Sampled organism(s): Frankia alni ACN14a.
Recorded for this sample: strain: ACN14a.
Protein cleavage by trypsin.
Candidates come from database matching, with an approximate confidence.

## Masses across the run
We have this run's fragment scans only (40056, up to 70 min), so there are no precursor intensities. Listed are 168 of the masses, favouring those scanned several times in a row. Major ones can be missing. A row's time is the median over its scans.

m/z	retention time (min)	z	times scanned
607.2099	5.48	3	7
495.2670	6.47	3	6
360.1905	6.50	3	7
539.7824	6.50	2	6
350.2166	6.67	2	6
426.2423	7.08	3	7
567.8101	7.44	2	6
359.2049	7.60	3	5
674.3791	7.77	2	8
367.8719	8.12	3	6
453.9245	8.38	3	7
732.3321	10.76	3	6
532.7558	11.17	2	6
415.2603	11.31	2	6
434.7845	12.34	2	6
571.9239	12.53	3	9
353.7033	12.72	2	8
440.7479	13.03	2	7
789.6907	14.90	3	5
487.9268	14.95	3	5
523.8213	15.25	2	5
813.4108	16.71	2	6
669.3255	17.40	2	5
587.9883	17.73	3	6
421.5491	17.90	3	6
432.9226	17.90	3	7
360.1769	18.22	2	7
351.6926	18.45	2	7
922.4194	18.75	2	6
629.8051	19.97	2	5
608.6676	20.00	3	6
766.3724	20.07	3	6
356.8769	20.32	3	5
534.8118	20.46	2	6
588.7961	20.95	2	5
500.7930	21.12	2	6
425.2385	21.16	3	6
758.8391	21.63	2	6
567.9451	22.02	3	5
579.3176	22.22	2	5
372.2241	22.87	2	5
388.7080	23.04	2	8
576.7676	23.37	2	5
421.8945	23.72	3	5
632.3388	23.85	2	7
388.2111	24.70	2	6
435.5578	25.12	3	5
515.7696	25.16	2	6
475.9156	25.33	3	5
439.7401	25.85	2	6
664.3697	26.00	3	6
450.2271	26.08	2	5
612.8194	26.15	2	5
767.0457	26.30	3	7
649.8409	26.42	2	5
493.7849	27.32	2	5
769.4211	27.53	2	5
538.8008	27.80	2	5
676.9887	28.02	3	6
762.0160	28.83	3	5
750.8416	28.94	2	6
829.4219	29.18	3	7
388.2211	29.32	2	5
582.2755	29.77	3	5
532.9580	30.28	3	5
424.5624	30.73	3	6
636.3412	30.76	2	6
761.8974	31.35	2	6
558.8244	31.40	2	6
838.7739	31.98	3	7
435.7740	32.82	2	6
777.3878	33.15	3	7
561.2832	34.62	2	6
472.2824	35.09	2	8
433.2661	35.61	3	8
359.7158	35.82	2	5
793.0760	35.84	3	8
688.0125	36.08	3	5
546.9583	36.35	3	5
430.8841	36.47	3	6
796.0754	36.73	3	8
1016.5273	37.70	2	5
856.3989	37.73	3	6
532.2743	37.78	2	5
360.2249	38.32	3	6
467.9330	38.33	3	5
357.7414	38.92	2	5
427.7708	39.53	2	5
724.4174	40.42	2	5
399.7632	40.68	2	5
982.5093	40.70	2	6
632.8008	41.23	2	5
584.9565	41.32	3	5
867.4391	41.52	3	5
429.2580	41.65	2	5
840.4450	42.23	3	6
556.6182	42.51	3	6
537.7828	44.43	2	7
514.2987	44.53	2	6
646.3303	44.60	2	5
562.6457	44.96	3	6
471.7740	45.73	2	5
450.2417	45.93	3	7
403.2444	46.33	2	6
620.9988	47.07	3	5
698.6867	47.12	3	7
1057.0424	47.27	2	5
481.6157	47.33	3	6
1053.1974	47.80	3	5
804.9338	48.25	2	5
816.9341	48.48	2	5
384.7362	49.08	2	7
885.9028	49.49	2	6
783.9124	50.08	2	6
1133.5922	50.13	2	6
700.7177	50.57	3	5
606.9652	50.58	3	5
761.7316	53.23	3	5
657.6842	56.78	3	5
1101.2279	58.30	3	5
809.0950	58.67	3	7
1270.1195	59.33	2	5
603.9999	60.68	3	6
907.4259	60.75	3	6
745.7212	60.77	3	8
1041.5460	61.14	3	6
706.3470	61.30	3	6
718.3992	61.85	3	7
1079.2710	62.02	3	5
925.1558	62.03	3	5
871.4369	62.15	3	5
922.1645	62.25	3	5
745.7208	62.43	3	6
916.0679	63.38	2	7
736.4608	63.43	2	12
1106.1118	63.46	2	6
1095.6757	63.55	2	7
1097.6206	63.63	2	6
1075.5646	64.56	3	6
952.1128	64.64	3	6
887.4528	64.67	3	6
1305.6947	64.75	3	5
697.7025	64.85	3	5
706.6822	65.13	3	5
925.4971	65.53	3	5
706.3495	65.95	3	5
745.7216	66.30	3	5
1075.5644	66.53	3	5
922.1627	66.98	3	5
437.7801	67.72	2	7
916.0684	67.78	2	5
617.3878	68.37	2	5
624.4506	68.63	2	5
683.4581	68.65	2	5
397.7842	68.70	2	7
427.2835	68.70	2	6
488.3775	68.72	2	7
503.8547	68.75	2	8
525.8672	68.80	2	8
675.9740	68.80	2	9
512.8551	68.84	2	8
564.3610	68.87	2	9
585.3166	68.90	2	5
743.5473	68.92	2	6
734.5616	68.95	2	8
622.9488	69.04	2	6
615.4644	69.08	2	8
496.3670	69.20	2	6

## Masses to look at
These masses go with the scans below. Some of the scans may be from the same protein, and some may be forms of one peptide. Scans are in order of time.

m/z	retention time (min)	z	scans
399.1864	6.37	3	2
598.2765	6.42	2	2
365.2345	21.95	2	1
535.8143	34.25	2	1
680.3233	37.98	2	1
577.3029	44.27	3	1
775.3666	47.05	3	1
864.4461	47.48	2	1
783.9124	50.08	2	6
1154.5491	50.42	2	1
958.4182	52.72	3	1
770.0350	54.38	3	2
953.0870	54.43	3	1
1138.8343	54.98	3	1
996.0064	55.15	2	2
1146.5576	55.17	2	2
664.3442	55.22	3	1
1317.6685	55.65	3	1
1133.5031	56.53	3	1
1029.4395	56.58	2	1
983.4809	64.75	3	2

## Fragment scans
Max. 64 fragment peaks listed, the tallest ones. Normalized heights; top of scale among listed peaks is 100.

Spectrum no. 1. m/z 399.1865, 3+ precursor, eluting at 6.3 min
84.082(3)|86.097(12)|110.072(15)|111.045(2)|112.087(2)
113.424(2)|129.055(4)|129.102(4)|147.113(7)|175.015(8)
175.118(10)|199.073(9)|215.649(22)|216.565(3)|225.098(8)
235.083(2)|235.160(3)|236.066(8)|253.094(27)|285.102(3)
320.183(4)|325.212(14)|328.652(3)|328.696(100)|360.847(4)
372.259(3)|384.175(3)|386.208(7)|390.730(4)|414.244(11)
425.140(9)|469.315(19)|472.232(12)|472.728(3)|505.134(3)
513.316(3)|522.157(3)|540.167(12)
Best candidate: DHGDDPEVRR (very strong, 99%)
What each peak is: 175.118 y1 +R; 215.649 y3^2+ +VR; 328.696 y5^2+ +PE; 386.208 y6^2+ +D; 472.232 y8^2+ +GD; 253.094 b2 +DH; 425.140 b4 +GD; 540.167 b5 +D; 320.183 y5-NH3^2+; 235.083 b2-H2O; 522.157 b5-H2O; 225.098 a2; 110.072 H immonium; 112.087 R-NH3 immonium

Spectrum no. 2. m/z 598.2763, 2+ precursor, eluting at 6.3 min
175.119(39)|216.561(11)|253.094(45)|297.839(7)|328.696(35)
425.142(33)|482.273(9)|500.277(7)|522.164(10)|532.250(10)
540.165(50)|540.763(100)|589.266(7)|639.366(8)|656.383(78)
Same neutral mass as scan 1, in a different charge state and at about the same time. Shared peaks include scan 1's b2, b4, b5, y1 and y5^2+.
Best candidate: DHGDDPEVRR (very strong, 99%)
What each peak is: 175.119 y1 +R; 656.383 y5; 328.696 y5^2+; 540.763 y9^2+; 253.094 b2 +DH; 425.142 b4 +GD; 540.165 b5 +D; 532.250 y9-NH3^2+; 589.266 precursor-H2O^2+; 482.273 int. PEVR

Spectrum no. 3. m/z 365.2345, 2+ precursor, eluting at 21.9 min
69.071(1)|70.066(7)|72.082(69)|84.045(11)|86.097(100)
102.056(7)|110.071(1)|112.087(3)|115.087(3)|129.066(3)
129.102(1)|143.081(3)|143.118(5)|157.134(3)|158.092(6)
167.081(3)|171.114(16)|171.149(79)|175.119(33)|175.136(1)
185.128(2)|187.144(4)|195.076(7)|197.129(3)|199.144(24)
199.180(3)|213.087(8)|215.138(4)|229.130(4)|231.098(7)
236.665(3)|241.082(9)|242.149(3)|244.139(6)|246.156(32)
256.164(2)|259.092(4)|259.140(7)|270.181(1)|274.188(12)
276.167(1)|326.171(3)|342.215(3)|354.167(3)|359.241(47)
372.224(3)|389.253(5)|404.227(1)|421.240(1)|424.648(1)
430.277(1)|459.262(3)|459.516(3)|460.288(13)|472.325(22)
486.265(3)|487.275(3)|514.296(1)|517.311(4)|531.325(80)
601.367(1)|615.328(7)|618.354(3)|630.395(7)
Best candidate: VVAALTR (very strong, 99%)
What each peak is: 175.119 y1 +R; 276.167 y2 +T; 389.253 y3 +L; 460.288 y4 +A; 531.325 y5 +A; 630.395 y6 +V; 199.144 b2 +VV; 270.181 b3 +A; 158.092 y1-NH3; 259.140 y2-NH3; 372.224 y3-NH3; 514.296 y5-NH3; 171.149 a2; 115.087 int. AA-CO; 143.081 int. AA; 143.118 int. VA-CO; 157.134 int. AL-CO; 171.114 int. VA; 185.128 int. AL; 187.144 int. LT-CO; 197.129 int. LT-H2O; 215.138 int. LT; 242.149 int. VAA; 256.164 int. AAL; 72.082 V immonium; 86.097 L/I immonium; 112.087 R-NH3 immonium

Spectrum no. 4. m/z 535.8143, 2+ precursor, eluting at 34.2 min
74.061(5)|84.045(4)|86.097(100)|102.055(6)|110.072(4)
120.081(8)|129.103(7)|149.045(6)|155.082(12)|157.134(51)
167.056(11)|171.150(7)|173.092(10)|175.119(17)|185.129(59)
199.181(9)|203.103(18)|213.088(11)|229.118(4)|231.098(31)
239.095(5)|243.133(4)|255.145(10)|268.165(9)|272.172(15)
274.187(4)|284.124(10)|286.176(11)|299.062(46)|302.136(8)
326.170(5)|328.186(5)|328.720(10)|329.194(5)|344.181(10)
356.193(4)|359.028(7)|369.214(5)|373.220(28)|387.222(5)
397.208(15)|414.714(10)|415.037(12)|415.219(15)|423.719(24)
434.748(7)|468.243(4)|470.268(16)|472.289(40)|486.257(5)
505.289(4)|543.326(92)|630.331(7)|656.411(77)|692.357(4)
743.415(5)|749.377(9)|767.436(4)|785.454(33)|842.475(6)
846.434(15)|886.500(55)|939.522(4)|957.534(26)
Best candidate: IATELAVTPR (very strong, 99%)
What each peak is: 175.119 y1 +R; 272.172 y2 +P; 373.220 y3 +T; 472.289 y4 +V; 543.326 y5 +A; 656.411 y6 +L; 785.454 y7 +E; 886.500 y8 +T; 957.534 y9 +A; 185.129 b2 +IA; 286.176 b3 +T; 415.219 b4 +E; 255.145 y2-NH3; 356.193 y3-NH3; 767.436 y7-H2O; 434.748 y8-H2O^2+; 939.522 y9-H2O; 470.268 y9-H2O^2+; 268.165 b3-H2O; 397.208 b4-H2O; 157.134 a2; 387.222 a4; 155.082 int. AT-H2O; 173.092 int. AT; 203.103 int. TE-CO; 213.088 int. TE-H2O; 231.098 int. TE; 243.133 int. EL; 284.124 int. ATE-H2O; 302.136 int. ATE; 326.170 int. TEL-H2O; 344.181 int. TEL; 369.214 int. AVTP; 74.061 T immonium; 84.045 E-H2O immonium; 86.097 L/I immonium; 102.055 E immonium

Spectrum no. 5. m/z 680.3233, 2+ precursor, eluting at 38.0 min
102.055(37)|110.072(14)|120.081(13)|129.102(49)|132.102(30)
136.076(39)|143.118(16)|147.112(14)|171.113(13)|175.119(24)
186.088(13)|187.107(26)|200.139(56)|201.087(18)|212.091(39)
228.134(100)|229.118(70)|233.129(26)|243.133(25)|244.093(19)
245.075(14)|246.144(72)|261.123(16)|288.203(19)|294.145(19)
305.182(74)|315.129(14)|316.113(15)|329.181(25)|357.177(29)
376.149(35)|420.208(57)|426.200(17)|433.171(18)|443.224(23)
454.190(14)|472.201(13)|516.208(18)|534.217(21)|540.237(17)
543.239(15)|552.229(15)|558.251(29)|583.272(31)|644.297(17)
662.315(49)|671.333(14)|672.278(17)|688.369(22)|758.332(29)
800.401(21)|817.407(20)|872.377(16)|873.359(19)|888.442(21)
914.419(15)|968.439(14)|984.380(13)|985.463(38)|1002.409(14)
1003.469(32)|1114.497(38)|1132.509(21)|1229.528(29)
Best candidate: GGIEDAEKNAENL (very strong, 99%)
What each peak is: 132.102 y1 +L; 246.144 y2 +N; 688.369 y6; 817.407 y7 +E; 888.442 y8 +A; 1003.469 y9 +D; 1132.509 y10 +E; 228.134 b3 +GGI; 357.177 b4 +E; 472.201 b5 +D; 543.239 b6 +A; 672.278 b7 +E; 914.419 b9 +KN; 985.463 b10 +A; 1114.497 b11 +E; 229.118 y2-NH3; 671.333 y6-NH3; 558.251 y10-NH3^2+; 454.190 b5-H2O; 968.439 b10-NH3; 200.139 a3; 329.181 a4; 315.129 int. NAE; 316.113 int. EDA; 443.224 int. AEKN; 102.055 E immonium

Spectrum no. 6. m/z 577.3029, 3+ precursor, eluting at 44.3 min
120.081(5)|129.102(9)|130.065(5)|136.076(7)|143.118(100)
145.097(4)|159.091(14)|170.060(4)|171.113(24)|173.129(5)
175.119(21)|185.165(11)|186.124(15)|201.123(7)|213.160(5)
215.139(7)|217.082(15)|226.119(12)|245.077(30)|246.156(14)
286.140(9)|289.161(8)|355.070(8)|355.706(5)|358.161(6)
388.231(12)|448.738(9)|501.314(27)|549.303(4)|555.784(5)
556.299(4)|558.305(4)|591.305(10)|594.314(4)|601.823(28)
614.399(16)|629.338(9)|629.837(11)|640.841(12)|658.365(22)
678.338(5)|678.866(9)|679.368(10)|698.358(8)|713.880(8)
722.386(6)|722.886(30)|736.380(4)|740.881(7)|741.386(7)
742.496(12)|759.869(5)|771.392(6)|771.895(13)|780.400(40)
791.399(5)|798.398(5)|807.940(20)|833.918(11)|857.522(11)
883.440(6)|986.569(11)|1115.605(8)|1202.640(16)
Best candidate: GIDELSEEDKILVNR (very strong, 99%)
What each peak is: 175.119 y1 +R; 289.161 y2 +N; 388.231 y3 +V; 501.314 y4 +L; 614.399 y5 +I; 742.496 y6 +K; 857.522 y7 +D; 986.569 y8 +E; 1115.605 y9 +E; 558.305 y9^2+; 1202.640 y10 +S; 601.823 y10^2+; 658.365 y11^2+ +L; 722.886 y12^2+ +E; 780.400 y13^2+ +D; 171.113 b2 +GI; 286.140 b3 +D; 549.303 y9-H2O^2+; 713.880 y12-H2O^2+; 771.392 y13-H2O^2+; 143.118 a2; 173.129 int. LS-CO; 185.165 int. LV-CO; 201.123 int. LS; 213.160 int. LV; 217.082 int. SE; 245.077 int. DE; 358.161 int. IDE

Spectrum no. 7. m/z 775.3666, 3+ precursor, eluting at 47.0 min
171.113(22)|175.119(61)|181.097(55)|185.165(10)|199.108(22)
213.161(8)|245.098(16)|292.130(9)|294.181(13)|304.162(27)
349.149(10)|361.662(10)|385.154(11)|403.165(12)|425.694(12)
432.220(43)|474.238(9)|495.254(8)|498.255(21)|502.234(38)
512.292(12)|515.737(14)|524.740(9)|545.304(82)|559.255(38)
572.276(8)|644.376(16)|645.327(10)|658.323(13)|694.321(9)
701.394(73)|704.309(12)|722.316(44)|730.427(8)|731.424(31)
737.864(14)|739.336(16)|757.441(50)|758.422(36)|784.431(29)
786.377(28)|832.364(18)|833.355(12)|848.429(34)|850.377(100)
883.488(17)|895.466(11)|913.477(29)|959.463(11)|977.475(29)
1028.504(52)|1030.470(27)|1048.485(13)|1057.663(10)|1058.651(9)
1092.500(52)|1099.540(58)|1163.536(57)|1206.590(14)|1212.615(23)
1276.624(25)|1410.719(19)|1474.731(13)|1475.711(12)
Best candidate: M[Oxidation]PSAVGYQPTLADEM[Oxidation]GVLQER (very strong, 98%)
What each peak is: 175.119 y1 +R; 304.162 y2 +E; 432.220 y3 +Q; 545.304 y4 +L; 644.376 y5 +V; 701.394 y6 +G; 848.429 y7 +M[Oxidation]; 977.475 y8 +E; 1092.500 y9 +D; 1163.536 y10 +A; 1276.624 y11 +L; 1474.731 y13 +PT; 737.864 y13^2+; 245.098 b2 +M[Oxidation]P; 403.165 b4 +SA; 502.234 b5 +V; 559.255 b6 +G; 722.316 b7 +Y; 850.377 b8 +Q; 1048.485 b10 +PT; 784.431 y7-CH4SO; 913.477 y8-CH4SO; 959.463 y8-H2O; 1028.504 y9-CH4SO; 1099.540 y10-CH4SO; 1410.719 y13-CH4SO; 181.097 b2-CH4SO; 385.154 b4-H2O; 495.254 b6-CH4SO; 658.323 b7-CH4SO; 704.309 b7-H2O; 786.377 b8-CH4SO; 832.364 b8-H2O; 833.355 b8-NH3; 1030.470 b10-H2O; 474.238 a5; 694.321 a7; 171.113 int. AV; 185.165 int. VL-CO; 199.108 int. PT; 213.161 int. VL; 292.130 int. YQ; 349.149 int. GYQ; 498.255 int. PTLAD

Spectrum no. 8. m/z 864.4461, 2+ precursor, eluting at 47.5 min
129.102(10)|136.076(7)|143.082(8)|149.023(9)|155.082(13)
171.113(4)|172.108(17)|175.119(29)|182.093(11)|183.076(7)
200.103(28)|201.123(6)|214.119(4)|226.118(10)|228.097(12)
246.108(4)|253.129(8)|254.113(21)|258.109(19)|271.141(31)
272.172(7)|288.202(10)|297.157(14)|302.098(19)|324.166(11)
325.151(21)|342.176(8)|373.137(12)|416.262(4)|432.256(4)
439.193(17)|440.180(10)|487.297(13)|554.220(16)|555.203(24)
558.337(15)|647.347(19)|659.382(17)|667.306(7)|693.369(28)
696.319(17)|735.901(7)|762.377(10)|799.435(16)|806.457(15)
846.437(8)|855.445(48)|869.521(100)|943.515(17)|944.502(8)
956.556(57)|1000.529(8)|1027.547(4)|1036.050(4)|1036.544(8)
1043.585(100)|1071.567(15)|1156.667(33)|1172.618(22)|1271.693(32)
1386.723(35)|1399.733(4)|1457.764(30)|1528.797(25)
Best candidate: QAAADDLSSPLTAAQLR (very strong, 99%)
What each peak is: 175.119 y1 +R; 288.202 y2 +L; 416.262 y3 +Q; 487.297 y4 +A; 558.337 y5 +A; 659.382 y6 +T; 869.521 y8 +PL; 956.556 y9 +S; 1043.585 y10 +S; 1156.667 y11 +L; 1271.693 y12 +D; 1386.723 y13 +D; 1457.764 y14 +A; 1528.797 y15 +A; 200.103 b2 +QA; 271.141 b3 +A; 342.176 b4 +A; 182.093 b2-H2O; 183.076 b2-NH3; 253.129 b3-H2O; 254.113 b3-NH3; 324.166 b4-H2O; 325.151 b4-NH3; 439.193 b5-H2O; 440.180 b5-NH3; 554.220 b6-H2O; 555.203 b6-NH3; 667.306 b7-H2O; 172.108 a2; 855.445 precursor-H2O^2+; 143.082 int. AA; 201.123 int. LS; 214.119 int. AAA; 258.109 int. AAD; 302.098 int. ADD; 373.137 int. AADD

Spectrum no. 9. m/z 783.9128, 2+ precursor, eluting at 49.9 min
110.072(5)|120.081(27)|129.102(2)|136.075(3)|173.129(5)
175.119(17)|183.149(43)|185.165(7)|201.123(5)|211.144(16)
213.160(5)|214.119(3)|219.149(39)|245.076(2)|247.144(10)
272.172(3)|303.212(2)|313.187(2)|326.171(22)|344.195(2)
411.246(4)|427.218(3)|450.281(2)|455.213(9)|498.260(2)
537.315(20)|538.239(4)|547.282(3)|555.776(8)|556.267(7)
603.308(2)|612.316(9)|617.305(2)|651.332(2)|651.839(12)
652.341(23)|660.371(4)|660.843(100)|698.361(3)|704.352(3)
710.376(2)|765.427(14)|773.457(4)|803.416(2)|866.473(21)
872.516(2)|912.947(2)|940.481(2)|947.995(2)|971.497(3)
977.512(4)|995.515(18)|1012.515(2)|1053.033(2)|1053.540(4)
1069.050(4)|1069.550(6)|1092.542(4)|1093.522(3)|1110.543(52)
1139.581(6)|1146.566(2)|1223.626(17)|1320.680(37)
Best candidate: FVPLDETIDSFKR (very strong, 99%)
What each peak is: 175.119 y1 +R; 303.212 y2 +K; 450.281 y3 +F; 537.315 y4 +S; 652.341 y5 +D; 765.427 y6 +I; 866.473 y7 +T; 995.515 y8 +E; 498.260 y8^2+; 1110.543 y9 +D; 555.776 y9^2+; 1223.626 y10 +L; 612.316 y10^2+; 1320.680 y11 +P; 660.843 y11^2+; 710.376 y12^2+ +V; 247.144 b2 +FV; 344.195 b3 +P; 977.512 y8-H2O; 1093.522 y9-NH3; 603.308 y10-H2O^2+; 651.839 y11-H2O^2+; 219.149 a2; 183.149 int. PL-CO; 211.144 int. PL; 245.076 int. DE; 326.171 int. PLD; 455.213 int. PLDE; 120.081 F immonium

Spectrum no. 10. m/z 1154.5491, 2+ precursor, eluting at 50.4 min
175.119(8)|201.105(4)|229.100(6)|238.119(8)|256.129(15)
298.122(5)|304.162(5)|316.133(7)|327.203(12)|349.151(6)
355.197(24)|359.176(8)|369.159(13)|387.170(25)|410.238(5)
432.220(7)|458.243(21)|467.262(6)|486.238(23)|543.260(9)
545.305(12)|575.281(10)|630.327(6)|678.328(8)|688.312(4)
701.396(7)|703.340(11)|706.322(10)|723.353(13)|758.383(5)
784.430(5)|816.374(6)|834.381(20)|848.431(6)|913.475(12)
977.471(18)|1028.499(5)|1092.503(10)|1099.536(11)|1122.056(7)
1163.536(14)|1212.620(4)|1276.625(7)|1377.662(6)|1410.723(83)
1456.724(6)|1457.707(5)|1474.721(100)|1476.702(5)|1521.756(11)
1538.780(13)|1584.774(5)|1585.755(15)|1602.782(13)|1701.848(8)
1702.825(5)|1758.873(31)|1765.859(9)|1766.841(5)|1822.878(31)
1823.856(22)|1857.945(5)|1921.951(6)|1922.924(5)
Compared with scan 7, this peptide measures about 15.99 Da lighter. Shared peaks include that scan's y4, y6, y7, y8, y9, y10, y11 and y13. Moved by the same mass: that scan's b2 to 229.100, b4 to 387.170, b5 to 486.238, b6 to 543.260, b7 to 706.322.
Best candidate: MPSAVGYQPTLADEM[Oxidation]GVLQER (very strong, 99%)
What each peak is: 175.119 y1 +R; 304.162 y2 +E; 432.220 y3 +Q; 545.305 y4 +L; 701.396 y6 +GV; 848.431 y7 +M[Oxidation]; 977.471 y8 +E; 1092.503 y9 +D; 1163.536 y10 +A; 1276.625 y11 +L; 1377.662 y12 +T; 1474.721 y13 +P; 1602.782 y14 +Q; 1765.859 y15 +Y; 1822.878 y16 +G; 1921.951 y17 +V; 229.100 b2 +MP; 316.133 b3 +S; 387.170 b4 +A; 486.238 b5 +V; 543.260 b6 +G; 706.322 b7 +Y; 834.381 b8 +Q; 784.430 y7-CH4SO; 913.475 y8-CH4SO; 1028.499 y9-CH4SO; 1099.536 y10-CH4SO; 1212.620 y11-CH4SO; 1410.723 y13-CH4SO; 1456.724 y13-H2O; 1457.707 y13-NH3; 1538.780 y14-CH4SO; 1584.774 y14-H2O; 1585.755 y14-NH3; 1701.848 y15-CH4SO; 1758.873 y16-CH4SO; 1857.945 y17-CH4SO; 298.122 b3-H2O; 369.159 b4-H2O; 688.312 b7-H2O; 816.374 b8-H2O; 201.105 a2; 359.176 a4; 458.243 a5; 678.328 a7; 238.119 int. PSA-H2O; 256.129 int. PSA; 349.151 int. GYQ; 355.197 int. PSAV; 575.281 int. PSAVGY

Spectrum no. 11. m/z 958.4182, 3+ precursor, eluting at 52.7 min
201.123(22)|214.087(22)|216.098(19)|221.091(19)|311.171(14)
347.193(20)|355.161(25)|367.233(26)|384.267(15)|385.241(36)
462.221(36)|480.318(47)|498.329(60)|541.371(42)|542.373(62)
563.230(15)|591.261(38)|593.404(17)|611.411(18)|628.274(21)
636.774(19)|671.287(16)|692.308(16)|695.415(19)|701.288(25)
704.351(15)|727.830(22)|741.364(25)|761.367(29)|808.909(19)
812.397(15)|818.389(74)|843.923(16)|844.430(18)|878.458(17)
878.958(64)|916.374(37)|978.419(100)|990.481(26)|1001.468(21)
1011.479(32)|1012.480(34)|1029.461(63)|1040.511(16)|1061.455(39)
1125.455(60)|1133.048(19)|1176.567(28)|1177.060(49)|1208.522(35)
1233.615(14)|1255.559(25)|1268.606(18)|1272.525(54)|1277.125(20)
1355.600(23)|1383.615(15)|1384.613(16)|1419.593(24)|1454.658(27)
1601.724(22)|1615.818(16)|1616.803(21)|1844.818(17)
Best candidate: LSQGDYDHLPEQAFFM[Oxidation]C[Carbamidomethyl]GGIEDAEK (very strong, 99%)
What each peak is: 347.193 y3 +AEK; 462.221 y4 +D; 591.261 y5 +E; 704.351 y6 +I; 761.367 y7 +G; 818.389 y8 +G; 978.419 y9 +C[Carbamidomethyl]; 1125.455 y10 +M[Oxidation]; 563.230 y10^2+; 1272.525 y11 +F; 1419.593 y12 +F; 201.123 b2 +LS; 916.374 b8; 1029.461 b9 +L; 1255.559 b11 +PE; 1383.615 b12 +Q; 692.308 b12^2+; 1454.658 b13 +A; 727.830 b13^2+; 1601.724 b14 +F; 1061.455 y10-CH4SO; 1208.522 y11-CH4SO; 1355.600 y12-CH4SO; 701.288 y12-H2O^2+; 311.171 b3-H2O; 1001.468 a9; 216.098 int. SQ; 355.161 int. PEQ; 1384.613 b12 13C

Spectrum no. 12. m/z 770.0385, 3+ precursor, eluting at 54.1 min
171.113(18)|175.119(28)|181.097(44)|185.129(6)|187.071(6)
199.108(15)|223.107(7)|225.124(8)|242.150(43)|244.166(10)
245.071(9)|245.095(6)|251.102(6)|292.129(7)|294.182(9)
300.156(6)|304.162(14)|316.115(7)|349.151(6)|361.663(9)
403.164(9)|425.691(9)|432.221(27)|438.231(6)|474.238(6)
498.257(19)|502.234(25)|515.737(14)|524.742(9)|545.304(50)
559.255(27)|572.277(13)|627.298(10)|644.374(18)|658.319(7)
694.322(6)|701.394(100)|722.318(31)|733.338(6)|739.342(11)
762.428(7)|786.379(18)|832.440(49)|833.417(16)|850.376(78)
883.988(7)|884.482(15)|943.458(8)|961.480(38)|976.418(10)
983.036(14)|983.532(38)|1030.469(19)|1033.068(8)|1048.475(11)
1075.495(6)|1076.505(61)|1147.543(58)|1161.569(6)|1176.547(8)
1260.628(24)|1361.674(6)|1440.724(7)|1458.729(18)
Same neutral mass as scan 10, at another charge, but 4 min later. A modification may sit on another residue here, which would move the fragments between the two sites. Shared peaks include that scan's y1, y2, y3, y4 and y6.
Best candidate: M[Oxidation]PSAVGYQPTLADEMGVLQER (very strong, 98%)
What each peak is: 175.119 y1 +R; 304.162 y2 +E; 432.221 y3 +Q; 545.304 y4 +L; 644.374 y5 +V; 701.394 y6 +G; 832.440 y7 +M; 961.480 y8 +E; 1076.505 y9 +D; 1147.543 y10 +A; 1260.628 y11 +L; 1361.674 y12 +T; 1458.729 y13 +P; 245.095 b2 +M[Oxidation]P; 403.164 b4 +SA; 502.234 b5 +V; 559.255 b6 +G; 722.318 b7 +Y; 850.376 b8 +Q; 1048.475 b10 +PT; 1161.569 b11 +L; 943.458 y8-H2O; 1440.724 y13-H2O; 181.097 b2-CH4SO; 438.231 b5-CH4SO; 658.319 b7-CH4SO; 786.379 b8-CH4SO; 1030.469 b10-H2O; 474.238 a5; 694.322 a7; 171.113 int. AV; 185.129 int. LA; 187.071 int. AD; 199.108 int. PT; 242.150 int. LQ; 292.129 int. YQ; 300.156 int. LAD; 316.115 int. ADE; 349.151 int. GYQ; 498.257 int. PTLAD; 627.298 int. PTLADE

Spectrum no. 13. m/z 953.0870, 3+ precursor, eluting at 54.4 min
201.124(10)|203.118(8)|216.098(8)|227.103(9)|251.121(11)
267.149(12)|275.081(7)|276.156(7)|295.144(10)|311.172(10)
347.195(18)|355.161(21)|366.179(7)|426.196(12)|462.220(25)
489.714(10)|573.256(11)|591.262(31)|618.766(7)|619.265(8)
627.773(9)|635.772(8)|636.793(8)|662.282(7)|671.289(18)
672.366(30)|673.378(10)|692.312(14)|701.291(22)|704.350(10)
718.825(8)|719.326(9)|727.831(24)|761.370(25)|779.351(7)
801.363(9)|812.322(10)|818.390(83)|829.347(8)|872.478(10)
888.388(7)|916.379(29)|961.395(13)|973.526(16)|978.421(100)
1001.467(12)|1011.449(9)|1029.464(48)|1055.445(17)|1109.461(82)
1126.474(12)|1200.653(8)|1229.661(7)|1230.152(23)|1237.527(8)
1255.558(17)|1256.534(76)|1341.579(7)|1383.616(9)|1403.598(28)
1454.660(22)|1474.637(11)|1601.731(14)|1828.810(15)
Relative to scan 11, this peptide measures about 15.99 Da lighter. The peaks in common include scan 11's b14, y3, y4, y5, y6, y7, y8 and y9. Shifted by that mass: that scan's y10 to 1109.461, y11 to 1256.534, y12 to 1403.598.
Best candidate: LSQGDYDHLPEQAFFMC[Carbamidomethyl]GGIEDAEK (very strong, 99%)
What each peak is: 276.156 y2 +EK; 347.195 y3 +A; 462.220 y4 +D; 591.262 y5 +E; 704.350 y6 +I; 761.370 y7 +G; 818.390 y8 +G; 978.421 y9 +C[Carbamidomethyl]; 489.714 y9^2+; 1109.461 y10 +M; 1256.534 y11 +F; 1403.598 y12 +F; 1474.637 y13 +A; 201.124 b2 +LS; 916.379 b8; 1029.464 b9 +L; 1255.558 b11 +PE; 1383.616 b12 +Q; 692.312 b12^2+; 1454.660 b13 +A; 727.831 b13^2+; 1601.731 b14 +F; 801.363 b14^2+; 573.256 y5-H2O; 961.395 y9-NH3; 311.172 b3-H2O; 1011.449 b9-H2O; 718.825 b13-H2O^2+; 719.326 b13-NH3^2+; 888.388 a8; 1001.467 a9; 216.098 int. SQ; 227.103 int. PE; 267.149 int. FF-CO; 275.081 int. C[Carbamidomethyl]GG; 295.144 int. FF; 355.161 int. PEQ; 366.179 int. DHL; 426.196 int. PEQA

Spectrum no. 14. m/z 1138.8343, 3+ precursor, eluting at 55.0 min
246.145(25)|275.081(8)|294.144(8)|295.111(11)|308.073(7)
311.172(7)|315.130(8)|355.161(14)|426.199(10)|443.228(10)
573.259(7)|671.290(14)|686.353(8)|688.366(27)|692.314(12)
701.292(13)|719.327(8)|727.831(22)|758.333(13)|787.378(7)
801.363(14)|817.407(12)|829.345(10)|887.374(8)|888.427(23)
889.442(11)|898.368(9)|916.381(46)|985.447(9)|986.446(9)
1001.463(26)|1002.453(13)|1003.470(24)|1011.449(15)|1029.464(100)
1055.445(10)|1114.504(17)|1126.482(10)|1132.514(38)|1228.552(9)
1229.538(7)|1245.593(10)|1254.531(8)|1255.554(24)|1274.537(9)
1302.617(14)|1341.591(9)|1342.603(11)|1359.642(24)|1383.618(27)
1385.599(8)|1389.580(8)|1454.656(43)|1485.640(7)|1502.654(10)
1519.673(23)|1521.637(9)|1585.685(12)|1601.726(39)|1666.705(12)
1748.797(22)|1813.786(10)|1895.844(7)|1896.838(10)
Compared with scan 11, the neutral mass is about 541.25 Da heavier. Shared peaks include scan 11's b8, b9, b11, b12, b12^2+, b13, b13^2+ and b14. Moved by the same mass: scan 11's y4 to 1003.470 (y9 here), y5 to 1132.514 (y10 here), y6 to 1245.593 (y11 here), y7 to 1302.617 (y12 here), y8 to 1359.642 (y13 here).
Best candidate: LSQGDYDHLPEQAFFM[Oxidation]C[Carbamidomethyl]GGIEDAEKNAENL (very strong, 99%)
What each peak is: 246.145 y2 +NL; 688.366 y6; 817.407 y7 +E; 1003.470 y9 +DA; 1132.514 y10 +E; 1245.593 y11 +I; 1302.617 y12 +G; 1359.642 y13 +G; 1519.673 y14 +C[Carbamidomethyl]; 1666.705 y15 +M[Oxidation]; 1813.786 y16 +F; 916.381 b8; 1029.464 b9 +L; 1255.554 b11 +PE; 1383.618 b12 +Q; 692.314 b12^2+; 1454.656 b13 +A; 727.831 b13^2+; 1601.726 b14 +F; 801.363 b14^2+; 1748.797 b15 +F; 1895.844 b16 +M[Oxidation]; 986.446 y9-NH3; 1114.504 y10-H2O; 1342.603 y13-NH3; 1502.654 y14-NH3; 1896.838 y17-CH4SO; 311.172 b3-H2O; 898.368 b8-H2O; 1011.449 b9-H2O; 1001.463 a9; 275.081 int. C[Carbamidomethyl]GG; 295.111 int. FM[Oxidation]; 308.073 int. M[Oxidation]C[Carbamidomethyl]; 315.130 int. NAE; 355.161 int. PEQ; 426.199 int. PEQA; 443.228 int. AEKN

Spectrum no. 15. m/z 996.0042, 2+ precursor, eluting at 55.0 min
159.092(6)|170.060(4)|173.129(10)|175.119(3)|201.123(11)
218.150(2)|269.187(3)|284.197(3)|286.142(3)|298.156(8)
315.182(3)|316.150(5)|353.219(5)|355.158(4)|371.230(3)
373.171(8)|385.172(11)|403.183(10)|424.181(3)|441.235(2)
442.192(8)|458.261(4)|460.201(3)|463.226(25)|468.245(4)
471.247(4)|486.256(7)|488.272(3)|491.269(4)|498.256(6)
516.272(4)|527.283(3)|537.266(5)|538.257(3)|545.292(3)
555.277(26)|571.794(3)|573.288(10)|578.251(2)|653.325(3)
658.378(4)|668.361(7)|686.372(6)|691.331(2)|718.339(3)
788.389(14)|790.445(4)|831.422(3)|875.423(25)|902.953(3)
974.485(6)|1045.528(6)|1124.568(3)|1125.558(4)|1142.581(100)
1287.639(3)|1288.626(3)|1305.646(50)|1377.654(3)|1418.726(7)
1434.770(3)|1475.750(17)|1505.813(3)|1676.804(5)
Best candidate: SISDLGIYPAVSPLDSNSR (very strong, 98%)
What each peak is: 175.119 y1 +R; 463.226 y4 +SNS; 578.251 y5 +D; 691.331 y6 +L; 788.389 y7 +P; 875.423 y8 +S; 974.485 y9 +V; 1045.528 y10 +A; 1142.581 y11 +P; 571.794 y11^2+; 1305.646 y12 +Y; 653.325 y12^2+; 1418.726 y13 +I; 1475.750 y14 +G; 201.123 b2 +SI; 403.183 b4 +SD; 516.272 b5 +L; 573.288 b6 +G; 686.372 b7 +I; 1124.568 y11-H2O; 1125.558 y11-NH3; 1287.639 y12-H2O; 1288.626 y12-NH3; 385.172 b4-H2O; 498.256 b5-H2O; 555.277 b6-H2O; 668.361 b7-H2O; 831.422 b8-H2O; 173.129 a2; 488.272 a5; 545.292 a6; 658.378 a7; 284.197 int. LGI; 286.142 int. DLG; 316.150 int. ISD; 373.171 int. SDLG

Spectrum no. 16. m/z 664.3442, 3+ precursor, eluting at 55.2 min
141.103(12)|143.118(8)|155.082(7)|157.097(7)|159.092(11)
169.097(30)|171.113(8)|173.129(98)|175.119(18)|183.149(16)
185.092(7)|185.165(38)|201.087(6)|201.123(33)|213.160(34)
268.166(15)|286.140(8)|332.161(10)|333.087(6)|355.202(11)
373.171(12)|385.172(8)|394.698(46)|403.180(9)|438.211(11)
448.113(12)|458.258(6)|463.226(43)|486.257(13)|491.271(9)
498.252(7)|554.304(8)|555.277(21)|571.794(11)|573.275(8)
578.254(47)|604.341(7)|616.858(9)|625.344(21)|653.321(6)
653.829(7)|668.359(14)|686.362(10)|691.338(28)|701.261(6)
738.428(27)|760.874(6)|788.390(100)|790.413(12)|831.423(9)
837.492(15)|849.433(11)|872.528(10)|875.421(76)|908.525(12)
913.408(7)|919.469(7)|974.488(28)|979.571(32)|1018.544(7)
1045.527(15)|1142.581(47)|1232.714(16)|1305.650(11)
The same neutral mass as scan 15, at another charge and at about the same time. The peaks in common include scan 15's y7, y8, y9, y10, y11, y11^2+, y12 and y12^2+.
Best candidate: SISDLGIYPAVSPLDSNSR (very strong, 99%)
What each peak is: 175.119 y1 +R; 463.226 y4 +SNS; 578.254 y5 +D; 691.338 y6 +L; 788.390 y7 +P; 394.698 y7^2+; 875.421 y8 +S; 438.211 y8^2+; 974.488 y9 +V; 1045.527 y10 +A; 1142.581 y11 +P; 571.794 y11^2+; 1305.650 y12 +Y; 653.321 y12^2+; 201.123 b2 +SI; 403.180 b4 +SD; 849.433 b8; 385.172 b4-H2O; 498.252 b5-H2O; 555.277 b6-H2O; 668.359 b7-H2O; 831.423 b8-H2O; 173.129 a2; 141.103 int. PA-CO; 143.118 int. LG-CO; 157.097 int. SP-CO; 169.097 int. PA; 171.113 int. LG; 185.092 int. SP; 268.166 int. PAV; 286.140 int. DLG; 332.161 int. YPA; 373.171 int. SDLG

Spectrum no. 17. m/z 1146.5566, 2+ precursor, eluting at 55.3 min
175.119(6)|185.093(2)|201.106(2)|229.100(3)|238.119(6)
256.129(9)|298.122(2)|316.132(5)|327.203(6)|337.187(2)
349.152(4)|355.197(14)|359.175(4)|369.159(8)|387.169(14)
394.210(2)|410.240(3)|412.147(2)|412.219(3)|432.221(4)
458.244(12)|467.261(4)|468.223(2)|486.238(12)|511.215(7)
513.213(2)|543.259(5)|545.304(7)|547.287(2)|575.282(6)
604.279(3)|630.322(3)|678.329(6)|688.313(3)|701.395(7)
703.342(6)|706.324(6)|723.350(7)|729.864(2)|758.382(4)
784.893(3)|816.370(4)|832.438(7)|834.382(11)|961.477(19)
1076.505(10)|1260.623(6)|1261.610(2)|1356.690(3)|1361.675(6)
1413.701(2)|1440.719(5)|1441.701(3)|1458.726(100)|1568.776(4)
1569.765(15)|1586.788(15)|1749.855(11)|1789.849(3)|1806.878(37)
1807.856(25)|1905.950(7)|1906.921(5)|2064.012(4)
Compared with scan 10, the neutral mass is about 15.99 Da lighter. Recurring here: that scan's b5, b6, b7, b8, y1, y3, y4 and y6. Shifted by that mass: scan 10's y7 to 832.438, y8 to 961.477, y9 to 1076.505, y11 to 1260.623, y12 to 1361.675.
Best candidate: MPSAVGYQPTLADEMGVLQER (very strong, 99%)
What each peak is: 175.119 y1 +R; 432.221 y3 +QE; 545.304 y4 +L; 701.395 y6 +GV; 832.438 y7 +M; 961.477 y8 +E; 1076.505 y9 +D; 1260.623 y11 +LA; 1361.675 y12 +T; 1458.726 y13 +P; 729.864 y13^2+; 1586.788 y14 +Q; 1749.855 y15 +Y; 1806.878 y16 +G; 1905.950 y17 +V; 2064.012 y19 +SA; 229.100 b2 +MP; 316.132 b3 +S; 387.169 b4 +A; 486.238 b5 +V; 543.259 b6 +G; 706.324 b7 +Y; 834.382 b8 +Q; 1440.719 y13-H2O; 1441.701 y13-NH3; 1568.776 y14-H2O; 1569.765 y14-NH3; 784.893 y14-H2O^2+; 1789.849 y16-NH3; 298.122 b3-H2O; 369.159 b4-H2O; 468.223 b5-H2O; 688.313 b7-H2O; 816.370 b8-H2O; 201.106 a2; 359.175 a4; 458.244 a5; 678.329 a7; 185.093 int. PS; 238.119 int. PSA-H2O; 256.129 int. PSA; 349.152 int. GYQ; 355.197 int. PSAV; 412.219 int. PSAVG; 575.282 int. PSAVGY

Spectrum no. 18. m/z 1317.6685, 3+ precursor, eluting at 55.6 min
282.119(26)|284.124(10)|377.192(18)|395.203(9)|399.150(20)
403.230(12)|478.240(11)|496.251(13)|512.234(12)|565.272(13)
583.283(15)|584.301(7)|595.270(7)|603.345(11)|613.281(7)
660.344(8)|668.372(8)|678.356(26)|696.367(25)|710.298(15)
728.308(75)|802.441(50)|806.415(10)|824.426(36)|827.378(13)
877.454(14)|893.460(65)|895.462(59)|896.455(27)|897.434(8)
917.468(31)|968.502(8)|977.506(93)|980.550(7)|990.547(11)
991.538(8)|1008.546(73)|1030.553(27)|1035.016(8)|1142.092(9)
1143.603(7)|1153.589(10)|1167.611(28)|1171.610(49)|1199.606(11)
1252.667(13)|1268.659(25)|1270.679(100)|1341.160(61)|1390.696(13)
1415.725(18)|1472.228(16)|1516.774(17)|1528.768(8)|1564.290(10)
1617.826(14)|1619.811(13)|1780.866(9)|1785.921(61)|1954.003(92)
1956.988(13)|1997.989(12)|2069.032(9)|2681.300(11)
Best candidate: GHSITSLQAIYVPADDLTDPAPATTFTHLDAQTVLDR (very strong, 99%)
What each peak is: 403.230 y3 +LDR; 603.345 y5 +TV; 802.441 y7 +AQ; 917.468 y8 +D; 1030.553 y9 +L; 1167.611 y10 +H; 1268.659 y11 +T; 1415.725 y12 +F; 1516.774 y13 +T; 1617.826 y14 +T; 1785.921 y16 +PA; 893.460 y16^2+; 1954.003 y18 +PA; 977.506 y18^2+; 2069.032 y19 +D; 1035.016 y19^2+; 1142.092 y21^2+ +LT; 1199.606 y22^2+ +D; 2681.300 y25 +PAD; 1341.160 y25^2+; 1390.696 y26^2+ +V; 1472.228 y27^2+ +Y; 1528.768 y28^2+ +I; 1564.290 y29^2+ +A; 282.119 b3 +GHS; 395.203 b4 +I; 496.251 b5 +T; 583.283 b6 +S; 696.367 b7 +L; 824.426 b8 +Q; 895.462 b9 +A; 1008.546 b10 +I; 1171.610 b11 +Y; 1270.679 b12 +V; 1997.989 b19; 968.502 y18-H2O^2+; 1619.811 y30-NH3^2+; 377.192 b4-H2O; 478.240 b5-H2O; 565.272 b6-H2O; 678.356 b7-H2O; 806.415 b8-H2O; 877.454 b9-H2O; 1153.589 b11-H2O; 1252.667 b12-H2O; 668.372 a7; 980.550 a10; 284.124 int. PAD; 399.150 int. PADD; 512.234 int. PADDL; 613.281 int. PADDLT

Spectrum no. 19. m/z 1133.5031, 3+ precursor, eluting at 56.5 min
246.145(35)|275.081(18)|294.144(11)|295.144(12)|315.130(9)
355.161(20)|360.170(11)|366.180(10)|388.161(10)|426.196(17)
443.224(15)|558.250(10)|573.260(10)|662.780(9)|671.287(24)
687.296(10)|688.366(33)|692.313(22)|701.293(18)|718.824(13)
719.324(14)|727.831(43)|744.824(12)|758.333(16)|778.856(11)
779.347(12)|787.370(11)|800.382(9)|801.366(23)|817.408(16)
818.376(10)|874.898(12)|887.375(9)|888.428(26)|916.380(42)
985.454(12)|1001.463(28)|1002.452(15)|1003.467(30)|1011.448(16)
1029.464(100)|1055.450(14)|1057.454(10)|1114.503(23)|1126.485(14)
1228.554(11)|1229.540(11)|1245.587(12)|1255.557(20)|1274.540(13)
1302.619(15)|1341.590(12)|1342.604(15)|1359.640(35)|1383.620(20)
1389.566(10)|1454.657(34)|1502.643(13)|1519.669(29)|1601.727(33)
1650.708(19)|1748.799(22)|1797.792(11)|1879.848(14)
Relative to scan 14, the neutral mass is about 15.99 Da lighter. The peaks in common include scan 14's y2, y6, y7, y9, y11, y12, y13 and y14. Moved by the same mass: that scan's b16 to 1879.848, y15 to 1650.708, y16 to 1797.792.
Best candidate: LSQGDYDHLPEQAFFMC[Carbamidomethyl]GGIEDAEKNAENL (very strong, 99%)
What each peak is: 246.145 y2 +NL; 688.366 y6; 817.408 y7 +E; 1003.467 y9 +DA; 1245.587 y11 +IE; 1302.619 y12 +G; 1359.640 y13 +G; 1519.669 y14 +C[Carbamidomethyl]; 1650.708 y15 +M; 1797.792 y16 +F; 916.380 b8; 1029.464 b9 +L; 1255.557 b11 +PE; 1383.620 b12 +Q; 692.313 b12^2+; 1454.657 b13 +A; 727.831 b13^2+; 1601.727 b14 +F; 801.366 b14^2+; 1748.799 b15 +F; 874.898 b15^2+; 1879.848 b16 +M; 800.382 y7-NH3; 985.454 y9-H2O; 1114.503 y10-H2O; 558.250 y10-NH3^2+; 1342.604 y13-NH3; 1502.643 y14-NH3; 1011.448 b9-H2O; 718.824 b13-H2O^2+; 719.324 b13-NH3^2+; 1001.463 a9; 275.081 int. C[Carbamidomethyl]GG; 295.144 int. FF; 315.130 int. NAE; 355.161 int. PEQ; 366.180 int. DHL; 426.196 int. PEQA; 443.224 int. AEKN

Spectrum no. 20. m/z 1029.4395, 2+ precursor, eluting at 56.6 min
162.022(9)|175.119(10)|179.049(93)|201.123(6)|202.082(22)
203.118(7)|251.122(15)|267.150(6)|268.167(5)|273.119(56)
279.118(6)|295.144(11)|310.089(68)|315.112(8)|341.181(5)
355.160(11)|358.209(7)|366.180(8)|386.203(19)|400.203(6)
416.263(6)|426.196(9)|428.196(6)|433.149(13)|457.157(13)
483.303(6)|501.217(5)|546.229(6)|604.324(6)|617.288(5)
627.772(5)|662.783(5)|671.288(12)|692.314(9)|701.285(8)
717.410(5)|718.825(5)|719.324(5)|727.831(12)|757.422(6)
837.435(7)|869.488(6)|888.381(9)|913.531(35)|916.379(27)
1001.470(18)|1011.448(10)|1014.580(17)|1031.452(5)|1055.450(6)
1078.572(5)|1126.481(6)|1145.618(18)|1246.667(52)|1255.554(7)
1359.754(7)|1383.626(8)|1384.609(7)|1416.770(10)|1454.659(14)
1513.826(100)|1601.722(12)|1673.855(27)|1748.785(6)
Against scan 13, this peptide measures about 799.37 Da lighter. The peaks in common include scan 13's b2, b8, b11, b12, b12^2+, b13, b13^2+ and b14. Moved by the same mass: that scan's y9 to 179.049 (y1 here), y10 to 310.089 (y2 here), y11 to 457.157 (y3 here).
Best candidate: LSQGDYDHLPEQAFFMC[Carbamidomethyl] (very strong, 99%)
What each peak is: 179.049 y1 +C[Carbamidomethyl]; 310.089 y2 +M; 457.157 y3 +F; 201.123 b2 +LS; 386.203 b4 +QG; 916.379 b8; 1255.554 b11 +LPE; 1383.626 b12 +Q; 692.314 b12^2+; 1454.659 b13 +A; 727.831 b13^2+; 1601.722 b14 +F; 1748.785 b15 +F; 1011.448 b9-H2O; 718.825 b13-H2O^2+; 719.324 b13-NH3^2+; 358.209 a4; 888.381 a8; 273.119 int. SQG; 355.160 int. PEQ; 366.180 int. DHL; 426.196 int. PEQA

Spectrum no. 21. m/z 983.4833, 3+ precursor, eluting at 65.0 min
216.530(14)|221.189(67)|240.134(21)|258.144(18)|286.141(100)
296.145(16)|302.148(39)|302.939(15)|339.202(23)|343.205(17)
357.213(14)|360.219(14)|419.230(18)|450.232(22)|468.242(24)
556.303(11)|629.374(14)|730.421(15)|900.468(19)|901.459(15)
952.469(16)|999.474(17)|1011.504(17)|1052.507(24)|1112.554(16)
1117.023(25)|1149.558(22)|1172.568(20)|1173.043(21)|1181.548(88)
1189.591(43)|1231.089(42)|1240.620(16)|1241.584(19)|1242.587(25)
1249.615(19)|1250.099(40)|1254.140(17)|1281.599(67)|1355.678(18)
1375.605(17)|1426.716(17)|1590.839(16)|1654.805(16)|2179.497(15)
Best candidate: no peptide assigned

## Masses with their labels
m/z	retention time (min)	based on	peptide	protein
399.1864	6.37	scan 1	DHGDDPEVRR	mtnC
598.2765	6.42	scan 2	DHGDDPEVRR	mtnC
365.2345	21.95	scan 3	VVAALTR	mtnC
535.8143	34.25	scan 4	IATELAVTPR	mtnC
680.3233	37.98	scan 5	GGIEDAEKNAENL	atpD
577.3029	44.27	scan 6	GIDELSEEDKILVNR	atpD
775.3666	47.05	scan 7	M[Oxidation]PSAVGYQPTLADEM[Oxidation]GVLQER	atpD
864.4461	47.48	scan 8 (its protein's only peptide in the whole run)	QAAADDLSSPLTAAQLR	Integral membrane protein (Q0RR61) (rests on one peptide)
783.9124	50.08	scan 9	FVPLDETIDSFKR	atpD
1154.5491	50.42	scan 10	MPSAVGYQPTLADEM[Oxidation]GVLQER	atpD
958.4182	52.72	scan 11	LSQGDYDHLPEQAFFM[Oxidation]C[Carbamidomethyl]GGIEDAEK	atpD
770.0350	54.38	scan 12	M[Oxidation]PSAVGYQPTLADEMGVLQER	atpD
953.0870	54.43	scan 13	LSQGDYDHLPEQAFFMC[Carbamidomethyl]GGIEDAEK	atpD
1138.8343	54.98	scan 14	LSQGDYDHLPEQAFFM[Oxidation]C[Carbamidomethyl]GGIEDAEKNAENL	atpD
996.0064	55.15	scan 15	SISDLGIYPAVSPLDSNSR	atpD
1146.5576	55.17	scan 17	MPSAVGYQPTLADEMGVLQER	atpD
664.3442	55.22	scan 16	SISDLGIYPAVSPLDSNSR	atpD
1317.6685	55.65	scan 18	GHSITSLQAIYVPADDLTDPAPATTFTHLDAQTVLDR	atpD
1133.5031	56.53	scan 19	LSQGDYDHLPEQAFFMC[Carbamidomethyl]GGIEDAEKNAENL	atpD
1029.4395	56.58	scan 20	LSQGDYDHLPEQAFFMC[Carbamidomethyl]	atpD
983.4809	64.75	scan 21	no label	-

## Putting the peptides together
- Scans 1, 2, 3 and 4: 3 peptides of Enolase-phosphatase E1 (mtnC, Q0RQV6). These scans cover residues 43-52, 71-77 and 175-184 of its 236 residues.
- Scans 5, 6, 7, 9, 10, 11, 12, 13, 14, 15, 16, 17, 18, 19 and 20: 9 peptides of ATP synthase subunit beta (atpD, Q0RDB4). These scans cover residues 281-301, 307-362, 398-412 and 437-479 of its 479 residues.